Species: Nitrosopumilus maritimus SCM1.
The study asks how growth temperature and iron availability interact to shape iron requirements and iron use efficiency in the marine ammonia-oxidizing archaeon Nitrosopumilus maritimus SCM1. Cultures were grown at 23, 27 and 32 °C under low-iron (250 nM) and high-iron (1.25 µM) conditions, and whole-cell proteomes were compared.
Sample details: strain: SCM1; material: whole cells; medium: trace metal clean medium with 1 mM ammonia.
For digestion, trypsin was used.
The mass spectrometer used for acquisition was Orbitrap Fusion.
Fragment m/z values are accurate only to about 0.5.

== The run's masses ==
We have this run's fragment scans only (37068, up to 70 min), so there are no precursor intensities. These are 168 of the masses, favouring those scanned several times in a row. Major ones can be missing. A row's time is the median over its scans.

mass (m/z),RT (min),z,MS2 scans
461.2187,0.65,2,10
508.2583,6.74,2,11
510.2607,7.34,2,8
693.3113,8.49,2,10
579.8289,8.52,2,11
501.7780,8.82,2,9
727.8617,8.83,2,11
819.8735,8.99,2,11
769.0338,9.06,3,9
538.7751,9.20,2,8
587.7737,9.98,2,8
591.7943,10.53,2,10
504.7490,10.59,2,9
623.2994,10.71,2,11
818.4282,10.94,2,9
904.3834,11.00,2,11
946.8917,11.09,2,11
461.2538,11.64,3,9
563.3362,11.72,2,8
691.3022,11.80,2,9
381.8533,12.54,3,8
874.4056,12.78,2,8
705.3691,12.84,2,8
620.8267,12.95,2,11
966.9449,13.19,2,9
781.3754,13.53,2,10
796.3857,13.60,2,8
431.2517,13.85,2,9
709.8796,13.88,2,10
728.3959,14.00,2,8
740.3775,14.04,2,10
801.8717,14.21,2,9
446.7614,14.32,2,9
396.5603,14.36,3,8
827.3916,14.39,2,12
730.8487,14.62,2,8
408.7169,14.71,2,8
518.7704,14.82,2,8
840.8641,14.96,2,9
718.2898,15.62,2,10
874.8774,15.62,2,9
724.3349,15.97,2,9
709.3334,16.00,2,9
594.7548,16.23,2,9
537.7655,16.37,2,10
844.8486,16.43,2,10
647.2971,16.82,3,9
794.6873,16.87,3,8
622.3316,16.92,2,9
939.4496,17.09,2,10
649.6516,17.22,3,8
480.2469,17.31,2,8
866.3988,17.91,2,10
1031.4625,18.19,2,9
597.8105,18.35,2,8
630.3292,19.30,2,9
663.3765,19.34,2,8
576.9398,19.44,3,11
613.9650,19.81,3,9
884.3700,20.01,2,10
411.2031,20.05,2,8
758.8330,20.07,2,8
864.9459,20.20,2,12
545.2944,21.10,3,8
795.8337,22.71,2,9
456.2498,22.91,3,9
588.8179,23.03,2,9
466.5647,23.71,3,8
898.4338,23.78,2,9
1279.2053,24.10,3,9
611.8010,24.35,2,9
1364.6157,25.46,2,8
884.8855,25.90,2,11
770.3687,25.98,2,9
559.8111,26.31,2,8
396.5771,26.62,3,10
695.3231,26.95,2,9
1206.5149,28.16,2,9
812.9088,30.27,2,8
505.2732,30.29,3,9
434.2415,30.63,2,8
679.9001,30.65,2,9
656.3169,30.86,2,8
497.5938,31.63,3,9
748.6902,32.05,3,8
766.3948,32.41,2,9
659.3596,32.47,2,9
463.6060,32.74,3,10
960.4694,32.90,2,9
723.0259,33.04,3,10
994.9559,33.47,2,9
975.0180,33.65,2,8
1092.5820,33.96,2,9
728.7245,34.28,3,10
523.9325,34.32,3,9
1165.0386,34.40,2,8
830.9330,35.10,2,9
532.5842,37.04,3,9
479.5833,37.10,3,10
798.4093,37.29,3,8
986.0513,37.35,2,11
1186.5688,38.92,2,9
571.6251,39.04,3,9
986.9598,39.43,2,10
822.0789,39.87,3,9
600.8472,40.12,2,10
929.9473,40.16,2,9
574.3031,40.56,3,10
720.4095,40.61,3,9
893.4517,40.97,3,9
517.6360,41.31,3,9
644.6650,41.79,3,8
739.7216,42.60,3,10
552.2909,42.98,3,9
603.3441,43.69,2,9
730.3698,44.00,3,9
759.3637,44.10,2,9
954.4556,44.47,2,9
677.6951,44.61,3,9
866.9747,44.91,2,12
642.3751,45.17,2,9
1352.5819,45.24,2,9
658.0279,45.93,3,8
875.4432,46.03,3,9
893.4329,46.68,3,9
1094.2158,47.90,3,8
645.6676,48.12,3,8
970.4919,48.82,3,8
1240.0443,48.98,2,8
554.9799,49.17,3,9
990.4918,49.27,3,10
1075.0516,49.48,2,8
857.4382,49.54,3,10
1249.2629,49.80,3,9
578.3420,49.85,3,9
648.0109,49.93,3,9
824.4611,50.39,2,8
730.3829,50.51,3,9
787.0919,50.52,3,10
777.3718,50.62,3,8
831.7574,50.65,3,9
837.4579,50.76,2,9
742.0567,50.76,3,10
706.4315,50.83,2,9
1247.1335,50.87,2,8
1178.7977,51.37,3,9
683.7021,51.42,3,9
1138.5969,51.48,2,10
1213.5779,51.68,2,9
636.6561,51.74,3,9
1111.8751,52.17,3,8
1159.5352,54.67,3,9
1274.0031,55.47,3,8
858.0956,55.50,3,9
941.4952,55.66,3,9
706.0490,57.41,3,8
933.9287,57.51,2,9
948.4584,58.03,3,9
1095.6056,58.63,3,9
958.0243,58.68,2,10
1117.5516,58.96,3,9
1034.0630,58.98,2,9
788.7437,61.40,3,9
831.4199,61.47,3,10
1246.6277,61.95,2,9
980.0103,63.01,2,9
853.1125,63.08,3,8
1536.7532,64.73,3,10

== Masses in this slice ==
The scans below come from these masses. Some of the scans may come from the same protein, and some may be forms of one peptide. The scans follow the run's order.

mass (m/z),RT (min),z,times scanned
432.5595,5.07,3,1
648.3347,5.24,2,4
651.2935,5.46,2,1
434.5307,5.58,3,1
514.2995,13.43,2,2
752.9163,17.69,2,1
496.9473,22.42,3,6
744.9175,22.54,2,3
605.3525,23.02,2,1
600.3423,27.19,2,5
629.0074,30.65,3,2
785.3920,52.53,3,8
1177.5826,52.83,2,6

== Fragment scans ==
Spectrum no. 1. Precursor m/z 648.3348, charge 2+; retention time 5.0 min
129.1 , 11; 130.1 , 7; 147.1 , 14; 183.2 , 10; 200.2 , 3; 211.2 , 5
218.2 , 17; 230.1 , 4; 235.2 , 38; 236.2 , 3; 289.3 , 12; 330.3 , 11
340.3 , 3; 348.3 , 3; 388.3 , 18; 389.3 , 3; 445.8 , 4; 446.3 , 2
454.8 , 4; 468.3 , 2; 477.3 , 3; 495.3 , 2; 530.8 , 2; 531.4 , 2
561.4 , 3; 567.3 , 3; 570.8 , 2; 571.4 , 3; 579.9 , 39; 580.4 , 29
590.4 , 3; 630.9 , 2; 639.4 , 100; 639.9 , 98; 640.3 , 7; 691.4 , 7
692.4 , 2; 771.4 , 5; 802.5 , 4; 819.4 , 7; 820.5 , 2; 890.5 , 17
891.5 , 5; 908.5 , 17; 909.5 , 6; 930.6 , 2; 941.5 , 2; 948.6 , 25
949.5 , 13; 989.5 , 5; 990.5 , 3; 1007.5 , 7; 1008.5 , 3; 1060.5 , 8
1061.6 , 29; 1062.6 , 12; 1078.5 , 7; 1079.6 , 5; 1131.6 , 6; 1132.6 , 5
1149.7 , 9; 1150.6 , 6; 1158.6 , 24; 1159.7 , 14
Identified fragments:
* 147.1 = y(1) +K
* 218.2 = y(2) +A
* 289.3 = y(3) +A
* 388.3 = y(4) +V
* 590.4 = y(6) +SD
* 691.4 = y(7) +T
* 819.4 = y(8) +Q
* 948.6 = y(9) +E
* 1061.6 = y(10) +I
* 1158.6 = y(11) +P
* 579.9 = y(11) 2+
* 235.2 = b(2) +HP
* 348.3 = b(3) +I
* 477.3 = b(4) +E
* 908.5 = b(8)
* 1007.5 = b(9) +V
* 1078.5 = b(10) +A
* 1149.7 = b(11) +A
* 129.1 = y(1)-H2O
* 200.2 = y(2)-H2O
* 802.5 = y(8)-NH3
* 930.6 = y(9)-H2O
* 330.3 = b(3)-H2O
* 890.5 = b(8)-H2O
* 989.5 = b(9)-H2O
* 1060.5 = b(10)-H2O
* 1131.6 = b(11)-H2O
* 639.4 = p-H2O 2+
* 389.3 = y(4) iso1
* 692.4 = y(7) iso1
* 820.5 = y(8) iso1
* 909.5 = b(8) iso1
* 949.5 = y(9) iso1
* 1008.5 = b(9) iso1
* 1062.6 = y(10) iso1
* 1079.6 = b(10) iso1
* 1150.6 = b(11) iso1
* 1159.7 = y(11) iso1
Ranking:
* HPIEQTSDVAAK [0.99]
Protein: Myo-inositol-1-phosphate synthase (Nmar_0649, A9A3B6)

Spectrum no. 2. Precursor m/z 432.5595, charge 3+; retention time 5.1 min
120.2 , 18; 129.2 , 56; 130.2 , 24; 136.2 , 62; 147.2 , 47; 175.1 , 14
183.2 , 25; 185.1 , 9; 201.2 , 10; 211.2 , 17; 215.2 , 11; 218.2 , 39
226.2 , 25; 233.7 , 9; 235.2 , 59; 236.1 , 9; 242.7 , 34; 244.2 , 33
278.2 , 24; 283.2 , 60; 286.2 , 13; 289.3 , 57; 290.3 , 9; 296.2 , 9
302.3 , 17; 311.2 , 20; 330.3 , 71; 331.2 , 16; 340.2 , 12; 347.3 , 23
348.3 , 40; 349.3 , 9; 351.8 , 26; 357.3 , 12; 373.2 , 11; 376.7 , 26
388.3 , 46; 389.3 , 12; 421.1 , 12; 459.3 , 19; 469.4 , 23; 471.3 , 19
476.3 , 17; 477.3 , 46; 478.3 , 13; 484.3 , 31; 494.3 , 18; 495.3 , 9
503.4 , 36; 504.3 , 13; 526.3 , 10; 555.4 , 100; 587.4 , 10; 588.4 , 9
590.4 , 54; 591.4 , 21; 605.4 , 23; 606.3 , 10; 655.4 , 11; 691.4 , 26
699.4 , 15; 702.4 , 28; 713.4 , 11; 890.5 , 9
Same neutral mass as scan 1, in a different charge state and at about the same time. Recurring here: scan 1's b(3), b(4), y(1), y(2), y(3), y(4), y(6) and y(7).
Identified fragments:
* 147.2 = y(1) +K
* 218.2 = y(2) +A
* 289.3 = y(3) +A
* 388.3 = y(4) +V
* 503.4 = y(5) +D
* 590.4 = y(6) +S
* 691.4 = y(7) +T
* 235.2 = b(2) +HP
* 348.3 = b(3) +I
* 477.3 = b(4) +E
* 605.4 = b(5) +Q
* 129.2 = y(1)-H2O
* 201.2 = y(2)-NH3
* 330.3 = b(3)-H2O
* 459.3 = b(4)-H2O
* 587.4 = b(5)-H2O
* 890.5 = b(8)-H2O
* 389.3 = y(4) iso1
* 478.3 = b(4) iso1
* 591.4 = y(6) iso1
* 606.3 = b(5) iso1
Ranking:
* HPIEQTSDVAAK [0.99]
Protein: Myo-inositol-1-phosphate synthase (Nmar_0649, A9A3B6)

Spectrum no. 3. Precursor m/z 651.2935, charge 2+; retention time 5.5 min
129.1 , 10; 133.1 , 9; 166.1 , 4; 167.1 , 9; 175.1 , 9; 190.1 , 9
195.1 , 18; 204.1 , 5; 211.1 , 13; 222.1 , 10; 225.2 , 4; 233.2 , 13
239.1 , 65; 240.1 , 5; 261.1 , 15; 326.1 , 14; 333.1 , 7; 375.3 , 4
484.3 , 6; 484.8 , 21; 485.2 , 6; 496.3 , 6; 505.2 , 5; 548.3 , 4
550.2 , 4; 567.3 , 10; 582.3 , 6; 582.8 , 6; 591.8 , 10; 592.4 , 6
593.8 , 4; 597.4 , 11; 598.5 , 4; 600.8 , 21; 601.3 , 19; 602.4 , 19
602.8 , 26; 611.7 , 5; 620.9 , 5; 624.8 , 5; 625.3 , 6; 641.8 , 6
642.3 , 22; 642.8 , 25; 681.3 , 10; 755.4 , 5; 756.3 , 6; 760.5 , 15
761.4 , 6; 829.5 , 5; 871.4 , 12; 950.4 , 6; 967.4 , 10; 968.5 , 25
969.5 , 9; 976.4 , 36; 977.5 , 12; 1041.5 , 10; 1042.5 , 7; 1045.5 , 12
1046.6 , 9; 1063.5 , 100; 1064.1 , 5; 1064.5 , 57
Identified fragments:
* 175.1 = y(1) +R
* 333.1 = y(3) +GT
* 496.3 = y(4) +Y
* 597.4 = y(5) +T
* 760.5 = y(6) +Y
* 976.4 = y(8) +SE
* 1063.5 = y(9) +S
* 600.8 = y(10) 2+ +H
* 239.1 = b(2) +TH
* 326.1 = b(3) +S
* 871.4 = y(7)-H2O
* 1045.5 = y(9)-H2O
* 591.8 = y(10)-H2O 2+
* 222.1 = b(2)-NH3
* 211.1 = a(2)
* 642.3 = p-H2O 2+
* 598.5 = y(5) iso1
* 761.4 = y(6) iso1
* 977.5 = y(8) iso1
* 1046.6 = y(9)-H2O iso1
Ranking:
* THSSEYTYGTR [0.99]
Protein: Rhomboid family protein (Nmar_1635, A9A653)

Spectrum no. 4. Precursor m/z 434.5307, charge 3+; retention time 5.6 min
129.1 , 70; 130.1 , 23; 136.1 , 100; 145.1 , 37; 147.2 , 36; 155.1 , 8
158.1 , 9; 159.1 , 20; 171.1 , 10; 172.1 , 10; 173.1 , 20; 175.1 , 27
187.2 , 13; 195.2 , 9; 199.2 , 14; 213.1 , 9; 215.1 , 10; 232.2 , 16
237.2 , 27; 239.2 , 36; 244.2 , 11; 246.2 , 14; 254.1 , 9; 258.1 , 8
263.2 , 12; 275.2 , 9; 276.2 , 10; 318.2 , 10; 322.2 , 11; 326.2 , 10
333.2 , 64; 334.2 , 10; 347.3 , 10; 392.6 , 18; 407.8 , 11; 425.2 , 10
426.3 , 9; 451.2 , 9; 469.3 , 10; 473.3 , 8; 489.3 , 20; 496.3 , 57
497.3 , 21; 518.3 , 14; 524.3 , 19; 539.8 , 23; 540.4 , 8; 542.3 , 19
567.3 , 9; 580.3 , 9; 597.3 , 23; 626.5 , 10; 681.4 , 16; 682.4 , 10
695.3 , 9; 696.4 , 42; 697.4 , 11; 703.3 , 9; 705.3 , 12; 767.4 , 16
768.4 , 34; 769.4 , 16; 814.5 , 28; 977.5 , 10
Same neutral mass as scan 3, in a different charge state and at about the same time. Shared peaks include scan 3's b(2), b(3), y(1), y(3), y(4) and y(5).
Identified fragments:
* 175.1 = y(1) +R
* 276.2 = y(2) +T
* 333.2 = y(3) +G
* 496.3 = y(4) +Y
* 597.3 = y(5) +T
* 239.2 = b(2) +TH
* 326.2 = b(3) +S
* 542.3 = b(5) +SE
* 705.3 = b(6) +Y
* 158.1 = y(1)-NH3
* 580.3 = y(5)-NH3
* 136.1 = immonium Y
* 497.3 = y(4) iso1
Ranking:
* THSSEYTYGTR [0.99]
Protein: Rhomboid family protein (Nmar_1635, A9A653)

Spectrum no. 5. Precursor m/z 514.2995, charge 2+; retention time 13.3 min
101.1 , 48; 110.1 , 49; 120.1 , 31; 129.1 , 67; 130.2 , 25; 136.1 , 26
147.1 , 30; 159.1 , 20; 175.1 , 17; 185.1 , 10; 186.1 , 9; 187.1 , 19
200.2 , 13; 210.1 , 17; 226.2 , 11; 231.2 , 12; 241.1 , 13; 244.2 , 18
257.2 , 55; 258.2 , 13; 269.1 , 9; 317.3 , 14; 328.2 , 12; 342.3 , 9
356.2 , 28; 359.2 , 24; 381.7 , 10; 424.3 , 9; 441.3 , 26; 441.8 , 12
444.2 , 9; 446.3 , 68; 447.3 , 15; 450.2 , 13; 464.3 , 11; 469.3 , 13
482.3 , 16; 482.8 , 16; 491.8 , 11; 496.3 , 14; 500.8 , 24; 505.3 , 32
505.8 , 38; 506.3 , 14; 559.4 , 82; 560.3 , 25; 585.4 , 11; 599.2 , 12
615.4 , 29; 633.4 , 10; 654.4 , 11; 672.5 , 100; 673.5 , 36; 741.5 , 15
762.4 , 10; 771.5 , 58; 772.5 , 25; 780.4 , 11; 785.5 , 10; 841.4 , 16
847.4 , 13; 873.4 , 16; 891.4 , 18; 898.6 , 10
Identified fragments:
* 175.1 = y(1) +R
* 359.2 = y(3) +PS
* 446.3 = y(4) +S
* 559.4 = y(5) +L
* 672.5 = y(6) +L
* 771.5 = y(7) +V
* 129.1 = b(2) +GA
* 257.2 = b(3) +Q
* 356.2 = b(4) +V
* 469.3 = b(5) +L
* 244.2 = y(2)-H2O
* 342.3 = y(3)-NH3
* 654.4 = y(6)-H2O
* 101.1 = a(2)
* 328.2 = a(4)
* 441.3 = a(5) or y(8)-H2O 2+
* 505.3 = p-H2O 2+
* 447.3 = y(4) iso1
* 560.3 = y(5) iso1
* 673.5 = y(6) iso1
* 772.5 = y(7) iso1
Ranking:
* GAQVLLSPSR [0.99]
Protein: Nitrilase/cyanide hydratase and apolipoprotein N-acyltransferase (Nmar_0650, A9A3B7)

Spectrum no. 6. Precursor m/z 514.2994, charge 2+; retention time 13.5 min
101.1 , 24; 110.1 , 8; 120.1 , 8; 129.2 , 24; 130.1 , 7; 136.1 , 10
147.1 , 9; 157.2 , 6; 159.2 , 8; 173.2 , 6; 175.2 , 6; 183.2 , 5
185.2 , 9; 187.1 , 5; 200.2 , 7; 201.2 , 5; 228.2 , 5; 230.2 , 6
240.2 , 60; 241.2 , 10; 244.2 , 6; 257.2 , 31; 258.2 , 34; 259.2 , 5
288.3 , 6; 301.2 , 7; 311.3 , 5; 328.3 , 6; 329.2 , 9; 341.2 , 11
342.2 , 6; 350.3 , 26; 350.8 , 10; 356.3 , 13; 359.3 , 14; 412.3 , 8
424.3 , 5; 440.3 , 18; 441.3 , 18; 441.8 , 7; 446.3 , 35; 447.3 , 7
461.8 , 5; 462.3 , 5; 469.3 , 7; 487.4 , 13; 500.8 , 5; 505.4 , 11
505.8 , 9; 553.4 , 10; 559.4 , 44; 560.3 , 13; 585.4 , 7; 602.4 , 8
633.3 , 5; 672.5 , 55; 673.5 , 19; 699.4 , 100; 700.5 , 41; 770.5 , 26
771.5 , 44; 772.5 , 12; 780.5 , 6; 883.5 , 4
Same precursor as scan 5 and at about the same time. Shared peaks include that scan's b(4), b(5), y(1), y(3), y(4), y(5), y(6) and y(7).
Identified fragments:
* 175.2 = y(1) +R
* 359.3 = y(3) +PS
* 446.3 = y(4) +S
* 559.4 = y(5) +L
* 672.5 = y(6) +L
* 771.5 = y(7) +V
* 129.2 = b(2) +GA
* 257.2 = b(3) +Q
* 356.3 = b(4) +V
* 469.3 = b(5) +L
* 157.2 = y(1)-H2O
* 244.2 = y(2)-H2O
* 341.2 = y(3)-H2O
* 240.2 = b(3)-NH3
* 101.1 = a(2)
* 328.3 = a(4)
* 505.4 = p-H2O 2+
* 447.3 = y(4) iso1
* 560.3 = y(5) iso1
* 673.5 = y(6) iso1
* 772.5 = y(7) iso1
Ranking:
* GAQVLLSPSR [0.99]
Protein: Nitrilase/cyanide hydratase and apolipoprotein N-acyltransferase (Nmar_0650, A9A3B7)

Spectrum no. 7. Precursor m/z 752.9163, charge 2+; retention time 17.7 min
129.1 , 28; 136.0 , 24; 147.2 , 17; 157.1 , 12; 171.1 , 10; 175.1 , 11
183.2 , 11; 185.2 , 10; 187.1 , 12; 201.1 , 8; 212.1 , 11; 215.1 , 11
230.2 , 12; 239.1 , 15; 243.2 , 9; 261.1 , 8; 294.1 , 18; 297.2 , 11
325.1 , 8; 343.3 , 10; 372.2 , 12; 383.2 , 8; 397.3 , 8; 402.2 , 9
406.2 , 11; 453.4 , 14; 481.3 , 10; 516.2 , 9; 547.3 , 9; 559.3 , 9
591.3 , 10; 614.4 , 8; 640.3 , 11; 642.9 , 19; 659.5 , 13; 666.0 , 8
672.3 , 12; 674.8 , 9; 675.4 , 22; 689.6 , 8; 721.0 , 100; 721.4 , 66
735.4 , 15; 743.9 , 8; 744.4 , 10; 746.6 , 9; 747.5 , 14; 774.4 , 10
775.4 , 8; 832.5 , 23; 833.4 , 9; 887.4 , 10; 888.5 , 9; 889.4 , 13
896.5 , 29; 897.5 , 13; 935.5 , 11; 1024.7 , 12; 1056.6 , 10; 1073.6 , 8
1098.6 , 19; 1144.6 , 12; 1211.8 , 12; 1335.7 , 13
Identified fragments:
* 147.2 = y(1) +K
* 294.1 = y(2) +M(ox)
* 896.5 = y(8)
* 1024.7 = y(9) +K
* 157.1 = b(2) +GV
* 481.3 = b(6)
* 935.5 = b(11)
* 1098.6 = b(12) +Y
* 1211.8 = b(13) +L
* 591.3 = b(7)-H2O
* 689.6 = b(8)-NH3
* 243.2 = a(4)
* 453.4 = a(6)
* 129.1 = a(2) or y(1)-H2O
* 743.9 = p-H2O 2+
* 136.0 = immonium Y
* 897.5 = y(8) iso1
Ranking:
* GVGGPIKPASAYLM(ox)K [0.99]
Protein: Myo-inositol-1-phosphate synthase (Nmar_0649, A9A3B6)

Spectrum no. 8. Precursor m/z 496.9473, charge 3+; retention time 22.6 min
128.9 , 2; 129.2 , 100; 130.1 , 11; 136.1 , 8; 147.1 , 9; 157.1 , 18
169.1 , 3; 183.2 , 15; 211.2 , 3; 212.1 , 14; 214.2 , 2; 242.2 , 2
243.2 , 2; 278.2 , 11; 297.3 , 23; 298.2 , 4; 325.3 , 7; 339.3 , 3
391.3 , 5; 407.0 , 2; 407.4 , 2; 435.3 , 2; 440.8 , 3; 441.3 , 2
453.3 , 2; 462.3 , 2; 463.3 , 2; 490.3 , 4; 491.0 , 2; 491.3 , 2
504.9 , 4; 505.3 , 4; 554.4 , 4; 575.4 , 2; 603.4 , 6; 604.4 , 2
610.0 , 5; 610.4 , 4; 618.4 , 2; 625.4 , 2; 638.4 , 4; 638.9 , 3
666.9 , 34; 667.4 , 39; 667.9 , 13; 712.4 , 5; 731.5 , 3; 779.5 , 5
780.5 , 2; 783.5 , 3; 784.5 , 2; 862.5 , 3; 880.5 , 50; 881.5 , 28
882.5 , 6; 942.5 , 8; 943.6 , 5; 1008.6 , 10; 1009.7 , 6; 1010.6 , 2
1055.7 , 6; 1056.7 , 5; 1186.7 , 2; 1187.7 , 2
Against scan 7, the neutral mass is about 16.00 Da lighter. Recurring here: scan 7's b(2) and y(1). Moved by the same mass: scan 7's y(2) to 278.2, y(8) to 880.5, y(9) to 1008.6.
Identified fragments:
* 147.1 = y(1) +K
* 278.2 = y(2) +M
* 391.3 = y(3) +L
* 554.4 = y(4) +Y
* 625.4 = y(5) +A
* 712.4 = y(6) +S
* 783.5 = y(7) +A
* 880.5 = y(8) +P
* 440.8 = y(8) 2+
* 1008.6 = y(9) +K
* 504.9 = y(9) 2+
* 610.0 = y(11) 2+ +PI
* 638.4 = y(12) 2+ +G
* 666.9 = y(13) 2+ +G
* 157.1 = b(2) +GV
* 214.2 = b(3) +G
* 862.5 = y(8)-H2O
* 243.2 = a(4)
* 453.3 = a(6)
* 129.2 = a(2) or y(1)-H2O
* 136.1 = immonium Y
* 784.5 = y(7) iso1
* 881.5 = y(8) iso1
* 1009.7 = y(9) iso1
Ranking:
* GVGGPIKPASAYLMK [0.99]
Protein: Myo-inositol-1-phosphate synthase (Nmar_0649, A9A3B6)

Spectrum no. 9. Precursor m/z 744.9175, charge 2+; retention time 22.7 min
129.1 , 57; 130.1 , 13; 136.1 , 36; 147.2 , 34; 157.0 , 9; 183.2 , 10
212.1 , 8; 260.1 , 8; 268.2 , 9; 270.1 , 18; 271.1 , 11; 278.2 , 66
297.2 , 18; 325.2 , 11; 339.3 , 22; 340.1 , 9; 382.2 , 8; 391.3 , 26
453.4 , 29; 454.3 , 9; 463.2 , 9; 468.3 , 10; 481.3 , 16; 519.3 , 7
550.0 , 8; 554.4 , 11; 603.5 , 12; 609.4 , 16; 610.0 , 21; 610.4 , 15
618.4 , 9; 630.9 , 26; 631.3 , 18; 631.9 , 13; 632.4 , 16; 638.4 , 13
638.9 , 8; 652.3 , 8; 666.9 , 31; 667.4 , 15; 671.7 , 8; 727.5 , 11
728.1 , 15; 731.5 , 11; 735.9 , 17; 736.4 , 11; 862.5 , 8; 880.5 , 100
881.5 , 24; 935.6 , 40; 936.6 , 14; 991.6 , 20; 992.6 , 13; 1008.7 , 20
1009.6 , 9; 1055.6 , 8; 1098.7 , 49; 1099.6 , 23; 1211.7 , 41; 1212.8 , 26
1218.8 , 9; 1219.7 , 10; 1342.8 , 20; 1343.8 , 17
The same neutral mass as scan 8, at another charge and at about the same time. Recurring here: scan 8's y(2), y(3), y(4), y(8), y(9), y(11) 2+, y(12) 2+ and y(13) 2+.
Identified fragments:
* 147.2 = y(1) +K
* 278.2 = y(2) +M
* 391.3 = y(3) +L
* 554.4 = y(4) +Y
* 880.5 = y(8)
* 1008.7 = y(9) +K
* 1218.8 = y(11) +PI
* 610.0 = y(11) 2+
* 638.4 = y(12) 2+ +G
* 666.9 = y(13) 2+ +G
* 157.0 = b(2) +GV
* 481.3 = b(6)
* 609.4 = b(7) +K
* 935.6 = b(11)
* 468.3 = b(11) 2+
* 1098.7 = b(12) +Y
* 550.0 = b(12) 2+
* 1211.7 = b(13) +L
* 1342.8 = b(14) +M
* 260.1 = y(2)-H2O
* 862.5 = y(8)-H2O
* 991.6 = y(9)-NH3
* 463.2 = b(6)-H2O
* 129.1 = a(2)
* 453.4 = a(6)
* 735.9 = p-H2O 2+
* 136.1 = immonium Y
* 881.5 = y(8) iso1
* 936.6 = b(11) iso1
* 992.6 = y(9)-NH3 iso1
* 1009.6 = y(9) iso1
* 1099.6 = b(12) iso1
* 1212.8 = b(13) iso1
* 1343.8 = b(14) iso1
Ranking:
* GVGGPIKPASAYLMK [0.99]
Protein: Myo-inositol-1-phosphate synthase (Nmar_0649, A9A3B6)

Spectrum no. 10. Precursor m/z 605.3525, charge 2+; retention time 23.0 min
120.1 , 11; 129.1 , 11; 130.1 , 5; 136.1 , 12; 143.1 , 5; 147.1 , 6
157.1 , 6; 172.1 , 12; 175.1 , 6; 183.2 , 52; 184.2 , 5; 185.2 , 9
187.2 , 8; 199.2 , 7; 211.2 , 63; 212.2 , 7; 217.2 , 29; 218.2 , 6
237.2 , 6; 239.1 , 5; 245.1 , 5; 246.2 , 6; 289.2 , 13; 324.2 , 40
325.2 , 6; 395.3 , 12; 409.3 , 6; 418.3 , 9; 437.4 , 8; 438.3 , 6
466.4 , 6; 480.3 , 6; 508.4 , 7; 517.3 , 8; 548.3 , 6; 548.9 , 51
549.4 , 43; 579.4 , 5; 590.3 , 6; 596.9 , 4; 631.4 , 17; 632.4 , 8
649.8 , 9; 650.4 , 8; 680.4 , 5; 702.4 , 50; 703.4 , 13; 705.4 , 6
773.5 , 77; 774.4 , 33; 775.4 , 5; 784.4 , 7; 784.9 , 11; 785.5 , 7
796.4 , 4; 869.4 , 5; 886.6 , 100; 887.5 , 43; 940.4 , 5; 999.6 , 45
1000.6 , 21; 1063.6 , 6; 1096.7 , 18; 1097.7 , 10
Identified fragments:
* 175.1 = y(1) +R
* 289.2 = y(2) +N
* 418.3 = y(3) +E
* 517.3 = y(4) +V
* 631.4 = y(5) +N
* 702.4 = y(6) +A
* 773.5 = y(7) +A
* 886.6 = y(8) +L
* 999.6 = y(9) +I
* 1096.7 = y(10) +P
* 548.9 = y(10) 2+
* 211.2 = b(2) +IP
* 324.2 = b(3) +I
* 437.4 = b(4) +L
* 508.4 = b(5) +A
* 579.4 = b(6) +A
* 157.1 = y(1)-H2O
* 869.4 = y(8)-NH3
* 183.2 = a(2)
* 409.3 = a(4)
* 632.4 = y(5) iso1
* 703.4 = y(6) iso1
* 774.4 = y(7) iso1
* 887.5 = y(8) iso1
* 1000.6 = y(9) iso1
* 1097.7 = y(10) iso1
Ranking:
* IPILAANVENR [0.99]
Protein: Nitrilase/cyanide hydratase and apolipoprotein N-acyltransferase (Nmar_0650, A9A3B7)

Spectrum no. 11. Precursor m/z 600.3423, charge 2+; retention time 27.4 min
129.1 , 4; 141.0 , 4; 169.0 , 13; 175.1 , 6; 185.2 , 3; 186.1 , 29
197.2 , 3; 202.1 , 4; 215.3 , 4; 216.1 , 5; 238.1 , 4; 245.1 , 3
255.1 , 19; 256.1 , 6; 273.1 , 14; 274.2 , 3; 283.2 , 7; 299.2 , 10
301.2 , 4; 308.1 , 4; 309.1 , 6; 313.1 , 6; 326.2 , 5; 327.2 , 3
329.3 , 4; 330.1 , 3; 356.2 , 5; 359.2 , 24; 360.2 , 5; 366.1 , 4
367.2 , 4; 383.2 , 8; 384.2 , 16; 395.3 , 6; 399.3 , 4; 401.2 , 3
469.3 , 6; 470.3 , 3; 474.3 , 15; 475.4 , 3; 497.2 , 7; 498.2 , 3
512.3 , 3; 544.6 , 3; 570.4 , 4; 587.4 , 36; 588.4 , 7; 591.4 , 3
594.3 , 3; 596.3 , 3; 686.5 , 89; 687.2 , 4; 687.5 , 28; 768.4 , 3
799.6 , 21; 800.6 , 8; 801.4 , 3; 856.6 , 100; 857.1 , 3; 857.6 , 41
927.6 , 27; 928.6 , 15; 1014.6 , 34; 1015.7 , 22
Identified fragments:
* 175.1 = y(1) +R
* 359.2 = y(3) +AI
* 474.3 = y(4) +D
* 587.4 = y(5) +I
* 686.5 = y(6) +V
* 799.6 = y(7) +I
* 856.6 = y(8) +G
* 927.6 = y(9) +A
* 1014.6 = y(10) +S
* 186.1 = b(2) +AN
* 273.1 = b(3) +S
* 401.2 = b(5) +AG
* 570.4 = y(5)-NH3
* 169.0 = b(2)-NH3
* 255.1 = b(3)-H2O
* 326.2 = b(4)-H2O
* 383.2 = b(5)-H2O
* 384.2 = b(5)-NH3
* 497.2 = b(6)-NH3
* 596.3 = b(7)-NH3
* 245.1 = a(3)
* 591.4 = p-H2O 2+
* 360.2 = y(3) iso1
* 475.4 = y(4) iso1
* 498.2 = b(6)-NH3 iso1
* 588.4 = y(5) iso1
* 800.6 = y(7) iso1
* 928.6 = y(9) iso1
* 1015.7 = y(10) iso1
Ranking:
* ANSAGIVIDAIR [0.99]
Protein: Myo-inositol-1-phosphate synthase (Nmar_0649, A9A3B6)

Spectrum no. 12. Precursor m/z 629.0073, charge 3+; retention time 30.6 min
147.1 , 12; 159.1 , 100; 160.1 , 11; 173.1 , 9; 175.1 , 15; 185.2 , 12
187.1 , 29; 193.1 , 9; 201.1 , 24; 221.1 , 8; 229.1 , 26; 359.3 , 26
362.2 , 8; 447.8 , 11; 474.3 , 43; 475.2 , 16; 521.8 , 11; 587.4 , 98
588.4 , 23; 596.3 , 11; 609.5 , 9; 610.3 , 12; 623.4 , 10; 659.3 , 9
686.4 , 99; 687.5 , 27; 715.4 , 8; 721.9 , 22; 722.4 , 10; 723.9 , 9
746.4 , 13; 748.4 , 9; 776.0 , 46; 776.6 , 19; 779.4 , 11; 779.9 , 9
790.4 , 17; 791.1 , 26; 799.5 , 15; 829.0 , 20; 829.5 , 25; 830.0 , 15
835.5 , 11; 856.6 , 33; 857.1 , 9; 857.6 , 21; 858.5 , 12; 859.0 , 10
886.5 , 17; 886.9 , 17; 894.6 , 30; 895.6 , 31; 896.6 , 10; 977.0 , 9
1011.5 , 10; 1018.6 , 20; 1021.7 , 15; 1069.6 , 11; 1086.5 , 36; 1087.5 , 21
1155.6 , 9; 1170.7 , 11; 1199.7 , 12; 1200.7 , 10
Compared with scan 11, this peptide measures about 685.33 Da heavier. Shared peaks include scan 11's y(1), y(3), y(4), y(5), y(6), y(7) and y(8). Moved by the same mass: that scan's b(5) to 1086.5 (b(11) here).
Identified fragments:
* 175.1 = y(1) +R
* 359.3 = y(3) +AI
* 474.3 = y(4) +D
* 587.4 = y(5) +I
* 686.4 = y(6) +V
* 799.5 = y(7) +I
* 856.6 = y(8) +G
* 721.9 = y(14) 2+
* 779.4 = y(15) 2+ +D
* 829.0 = y(16) 2+ +V
* 886.5 = y(17) 2+ +D
* 229.1 = b(2) +LD
* 1086.5 = b(11)
* 1011.5 = b(10)-H2O
* 790.4 = b(16)-H2O 2+
* 201.1 = a(2)
* 1199.7 = y(12) or b(12)
* 623.4 = p-H2O 3+
* 475.2 = y(4) iso1
* 588.4 = y(5) iso1
* 687.5 = y(6) iso1
* 1087.5 = b(11) iso1
Ranking:
* LDVDDKANSAGIVIDAIR [0.99]
Protein: Myo-inositol-1-phosphate synthase (Nmar_0649, A9A3B6)

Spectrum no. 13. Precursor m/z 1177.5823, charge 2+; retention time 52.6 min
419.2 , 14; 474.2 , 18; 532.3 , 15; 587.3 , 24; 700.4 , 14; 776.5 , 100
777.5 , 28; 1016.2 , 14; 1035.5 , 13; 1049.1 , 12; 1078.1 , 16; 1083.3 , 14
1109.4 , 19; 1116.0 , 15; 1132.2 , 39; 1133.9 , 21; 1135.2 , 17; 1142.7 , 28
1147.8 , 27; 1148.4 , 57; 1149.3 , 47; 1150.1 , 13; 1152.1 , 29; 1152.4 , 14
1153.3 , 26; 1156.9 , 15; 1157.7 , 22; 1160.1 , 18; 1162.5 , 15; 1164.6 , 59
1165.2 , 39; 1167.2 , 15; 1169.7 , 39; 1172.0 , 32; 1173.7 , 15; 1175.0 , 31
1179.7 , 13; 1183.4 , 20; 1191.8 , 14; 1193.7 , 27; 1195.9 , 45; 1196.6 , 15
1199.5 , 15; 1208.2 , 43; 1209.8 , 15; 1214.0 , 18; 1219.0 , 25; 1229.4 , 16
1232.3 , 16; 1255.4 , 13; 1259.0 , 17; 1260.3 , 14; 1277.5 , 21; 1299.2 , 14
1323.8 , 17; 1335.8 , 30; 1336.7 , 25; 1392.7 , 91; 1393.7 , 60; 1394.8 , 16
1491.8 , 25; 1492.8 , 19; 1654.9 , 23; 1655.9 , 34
Identified fragments:
* 419.2 = y(4)
* 532.3 = y(5) +L
* 776.5 = y(7) +PF
* 1335.8 = y(12)
* 1392.7 = y(13) +G
* 1491.8 = y(14) +V
* 1654.9 = y(15) +Y
* 587.3 = b(5)
* 700.4 = b(6) +I
* 777.5 = y(7) iso1
* 1336.7 = y(12) iso1
* 1393.7 = y(13) iso1
* 1492.8 = y(14) iso1
Ranking:
* LDDDQIYVGPSDFIPFLGNTK [0.99]
Protein: Myo-inositol-1-phosphate synthase (Nmar_0649, A9A3B6)

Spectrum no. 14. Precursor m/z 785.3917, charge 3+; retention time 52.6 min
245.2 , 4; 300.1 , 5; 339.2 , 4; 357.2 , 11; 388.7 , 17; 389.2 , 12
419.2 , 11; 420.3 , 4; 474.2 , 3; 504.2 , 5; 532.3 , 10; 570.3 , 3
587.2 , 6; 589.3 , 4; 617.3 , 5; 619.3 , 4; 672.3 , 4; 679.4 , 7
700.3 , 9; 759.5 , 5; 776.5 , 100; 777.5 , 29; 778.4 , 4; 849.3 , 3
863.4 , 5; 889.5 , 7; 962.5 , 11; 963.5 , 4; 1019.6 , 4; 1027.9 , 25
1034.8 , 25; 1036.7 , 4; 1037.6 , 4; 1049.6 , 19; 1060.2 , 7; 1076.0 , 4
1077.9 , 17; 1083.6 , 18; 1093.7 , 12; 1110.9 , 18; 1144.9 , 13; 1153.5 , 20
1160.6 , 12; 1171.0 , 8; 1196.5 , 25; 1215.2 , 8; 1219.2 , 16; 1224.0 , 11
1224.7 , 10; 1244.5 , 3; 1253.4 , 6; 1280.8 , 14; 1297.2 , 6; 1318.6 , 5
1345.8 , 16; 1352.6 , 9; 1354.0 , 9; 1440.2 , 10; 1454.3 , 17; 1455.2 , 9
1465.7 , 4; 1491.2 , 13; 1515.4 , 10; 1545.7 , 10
The same neutral mass as scan 13, in a different charge state and at about the same time. Shared peaks include that scan's b(5), b(6), y(4), y(5) and y(7).
Identified fragments:
* 419.2 = y(4)
* 532.3 = y(5) +L
* 679.4 = y(6) +F
* 776.5 = y(7) +P
* 388.7 = y(7) 2+
* 889.5 = y(8) +I
* 1036.7 = y(9) +F
* 587.2 = b(5)
* 700.3 = b(6) +I
* 863.4 = b(7) +Y
* 962.5 = b(8) +V
* 1318.6 = b(12)
* 1465.7 = b(13) +F
* 759.5 = y(7)-NH3
* 570.3 = b(5)-NH3
* 420.3 = y(4) iso1
* 777.5 = y(7) iso1
* 963.5 = b(8) iso1
Ranking:
* LDDDQIYVGPSDFIPFLGNTK [0.99]
Protein: Myo-inositol-1-phosphate synthase (Nmar_0649, A9A3B6)

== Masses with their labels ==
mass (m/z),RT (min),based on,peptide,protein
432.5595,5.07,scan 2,HPIEQTSDVAAK,Myo-inositol-1-phosphate synthase (A9A3B6)
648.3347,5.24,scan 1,HPIEQTSDVAAK,Myo-inositol-1-phosphate synthase (A9A3B6)
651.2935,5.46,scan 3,THSSEYTYGTR,Rhomboid family protein (A9A653)
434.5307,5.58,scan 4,THSSEYTYGTR,Rhomboid family protein (A9A653)
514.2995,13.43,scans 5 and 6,GAQVLLSPSR,Nitrilase/cyanide hydratase and apolipoprotein N-acyltransferase (A9A3B7)
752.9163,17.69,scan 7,GVGGPIKPASAYLM(ox)K,Myo-inositol-1-phosphate synthase (A9A3B6)
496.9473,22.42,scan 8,GVGGPIKPASAYLMK,Myo-inositol-1-phosphate synthase (A9A3B6)
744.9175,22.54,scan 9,GVGGPIKPASAYLMK,Myo-inositol-1-phosphate synthase (A9A3B6)
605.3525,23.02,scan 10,IPILAANVENR,Nitrilase/cyanide hydratase and apolipoprotein N-acyltransferase (A9A3B7)
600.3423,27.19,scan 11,ANSAGIVIDAIR,Myo-inositol-1-phosphate synthase (A9A3B6)
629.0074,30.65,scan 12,LDVDDKANSAGIVIDAIR,Myo-inositol-1-phosphate synthase (A9A3B6)
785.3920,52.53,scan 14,LDDDQIYVGPSDFIPFLGNTK,Myo-inositol-1-phosphate synthase (A9A3B6)
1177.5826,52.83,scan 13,LDDDQIYVGPSDFIPFLGNTK,Myo-inositol-1-phosphate synthase (A9A3B6)

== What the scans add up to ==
- Scans 1, 2, 7, 8, 9, 11, 12, 13 and 14: 5 peptides of Myo-inositol-1-phosphate synthase (Nmar_0649, A9A3B6). These scans cover residues 260-280, 302-319 and 328-354 of its 364 residues.
- Scans 5, 6 and 10: 2 peptides of Nitrilase/cyanide hydratase and apolipoprotein N-acyltransferase (Nmar_0650, A9A3B7). These scans cover residues 149-158 and 180-190 of its 245 residues.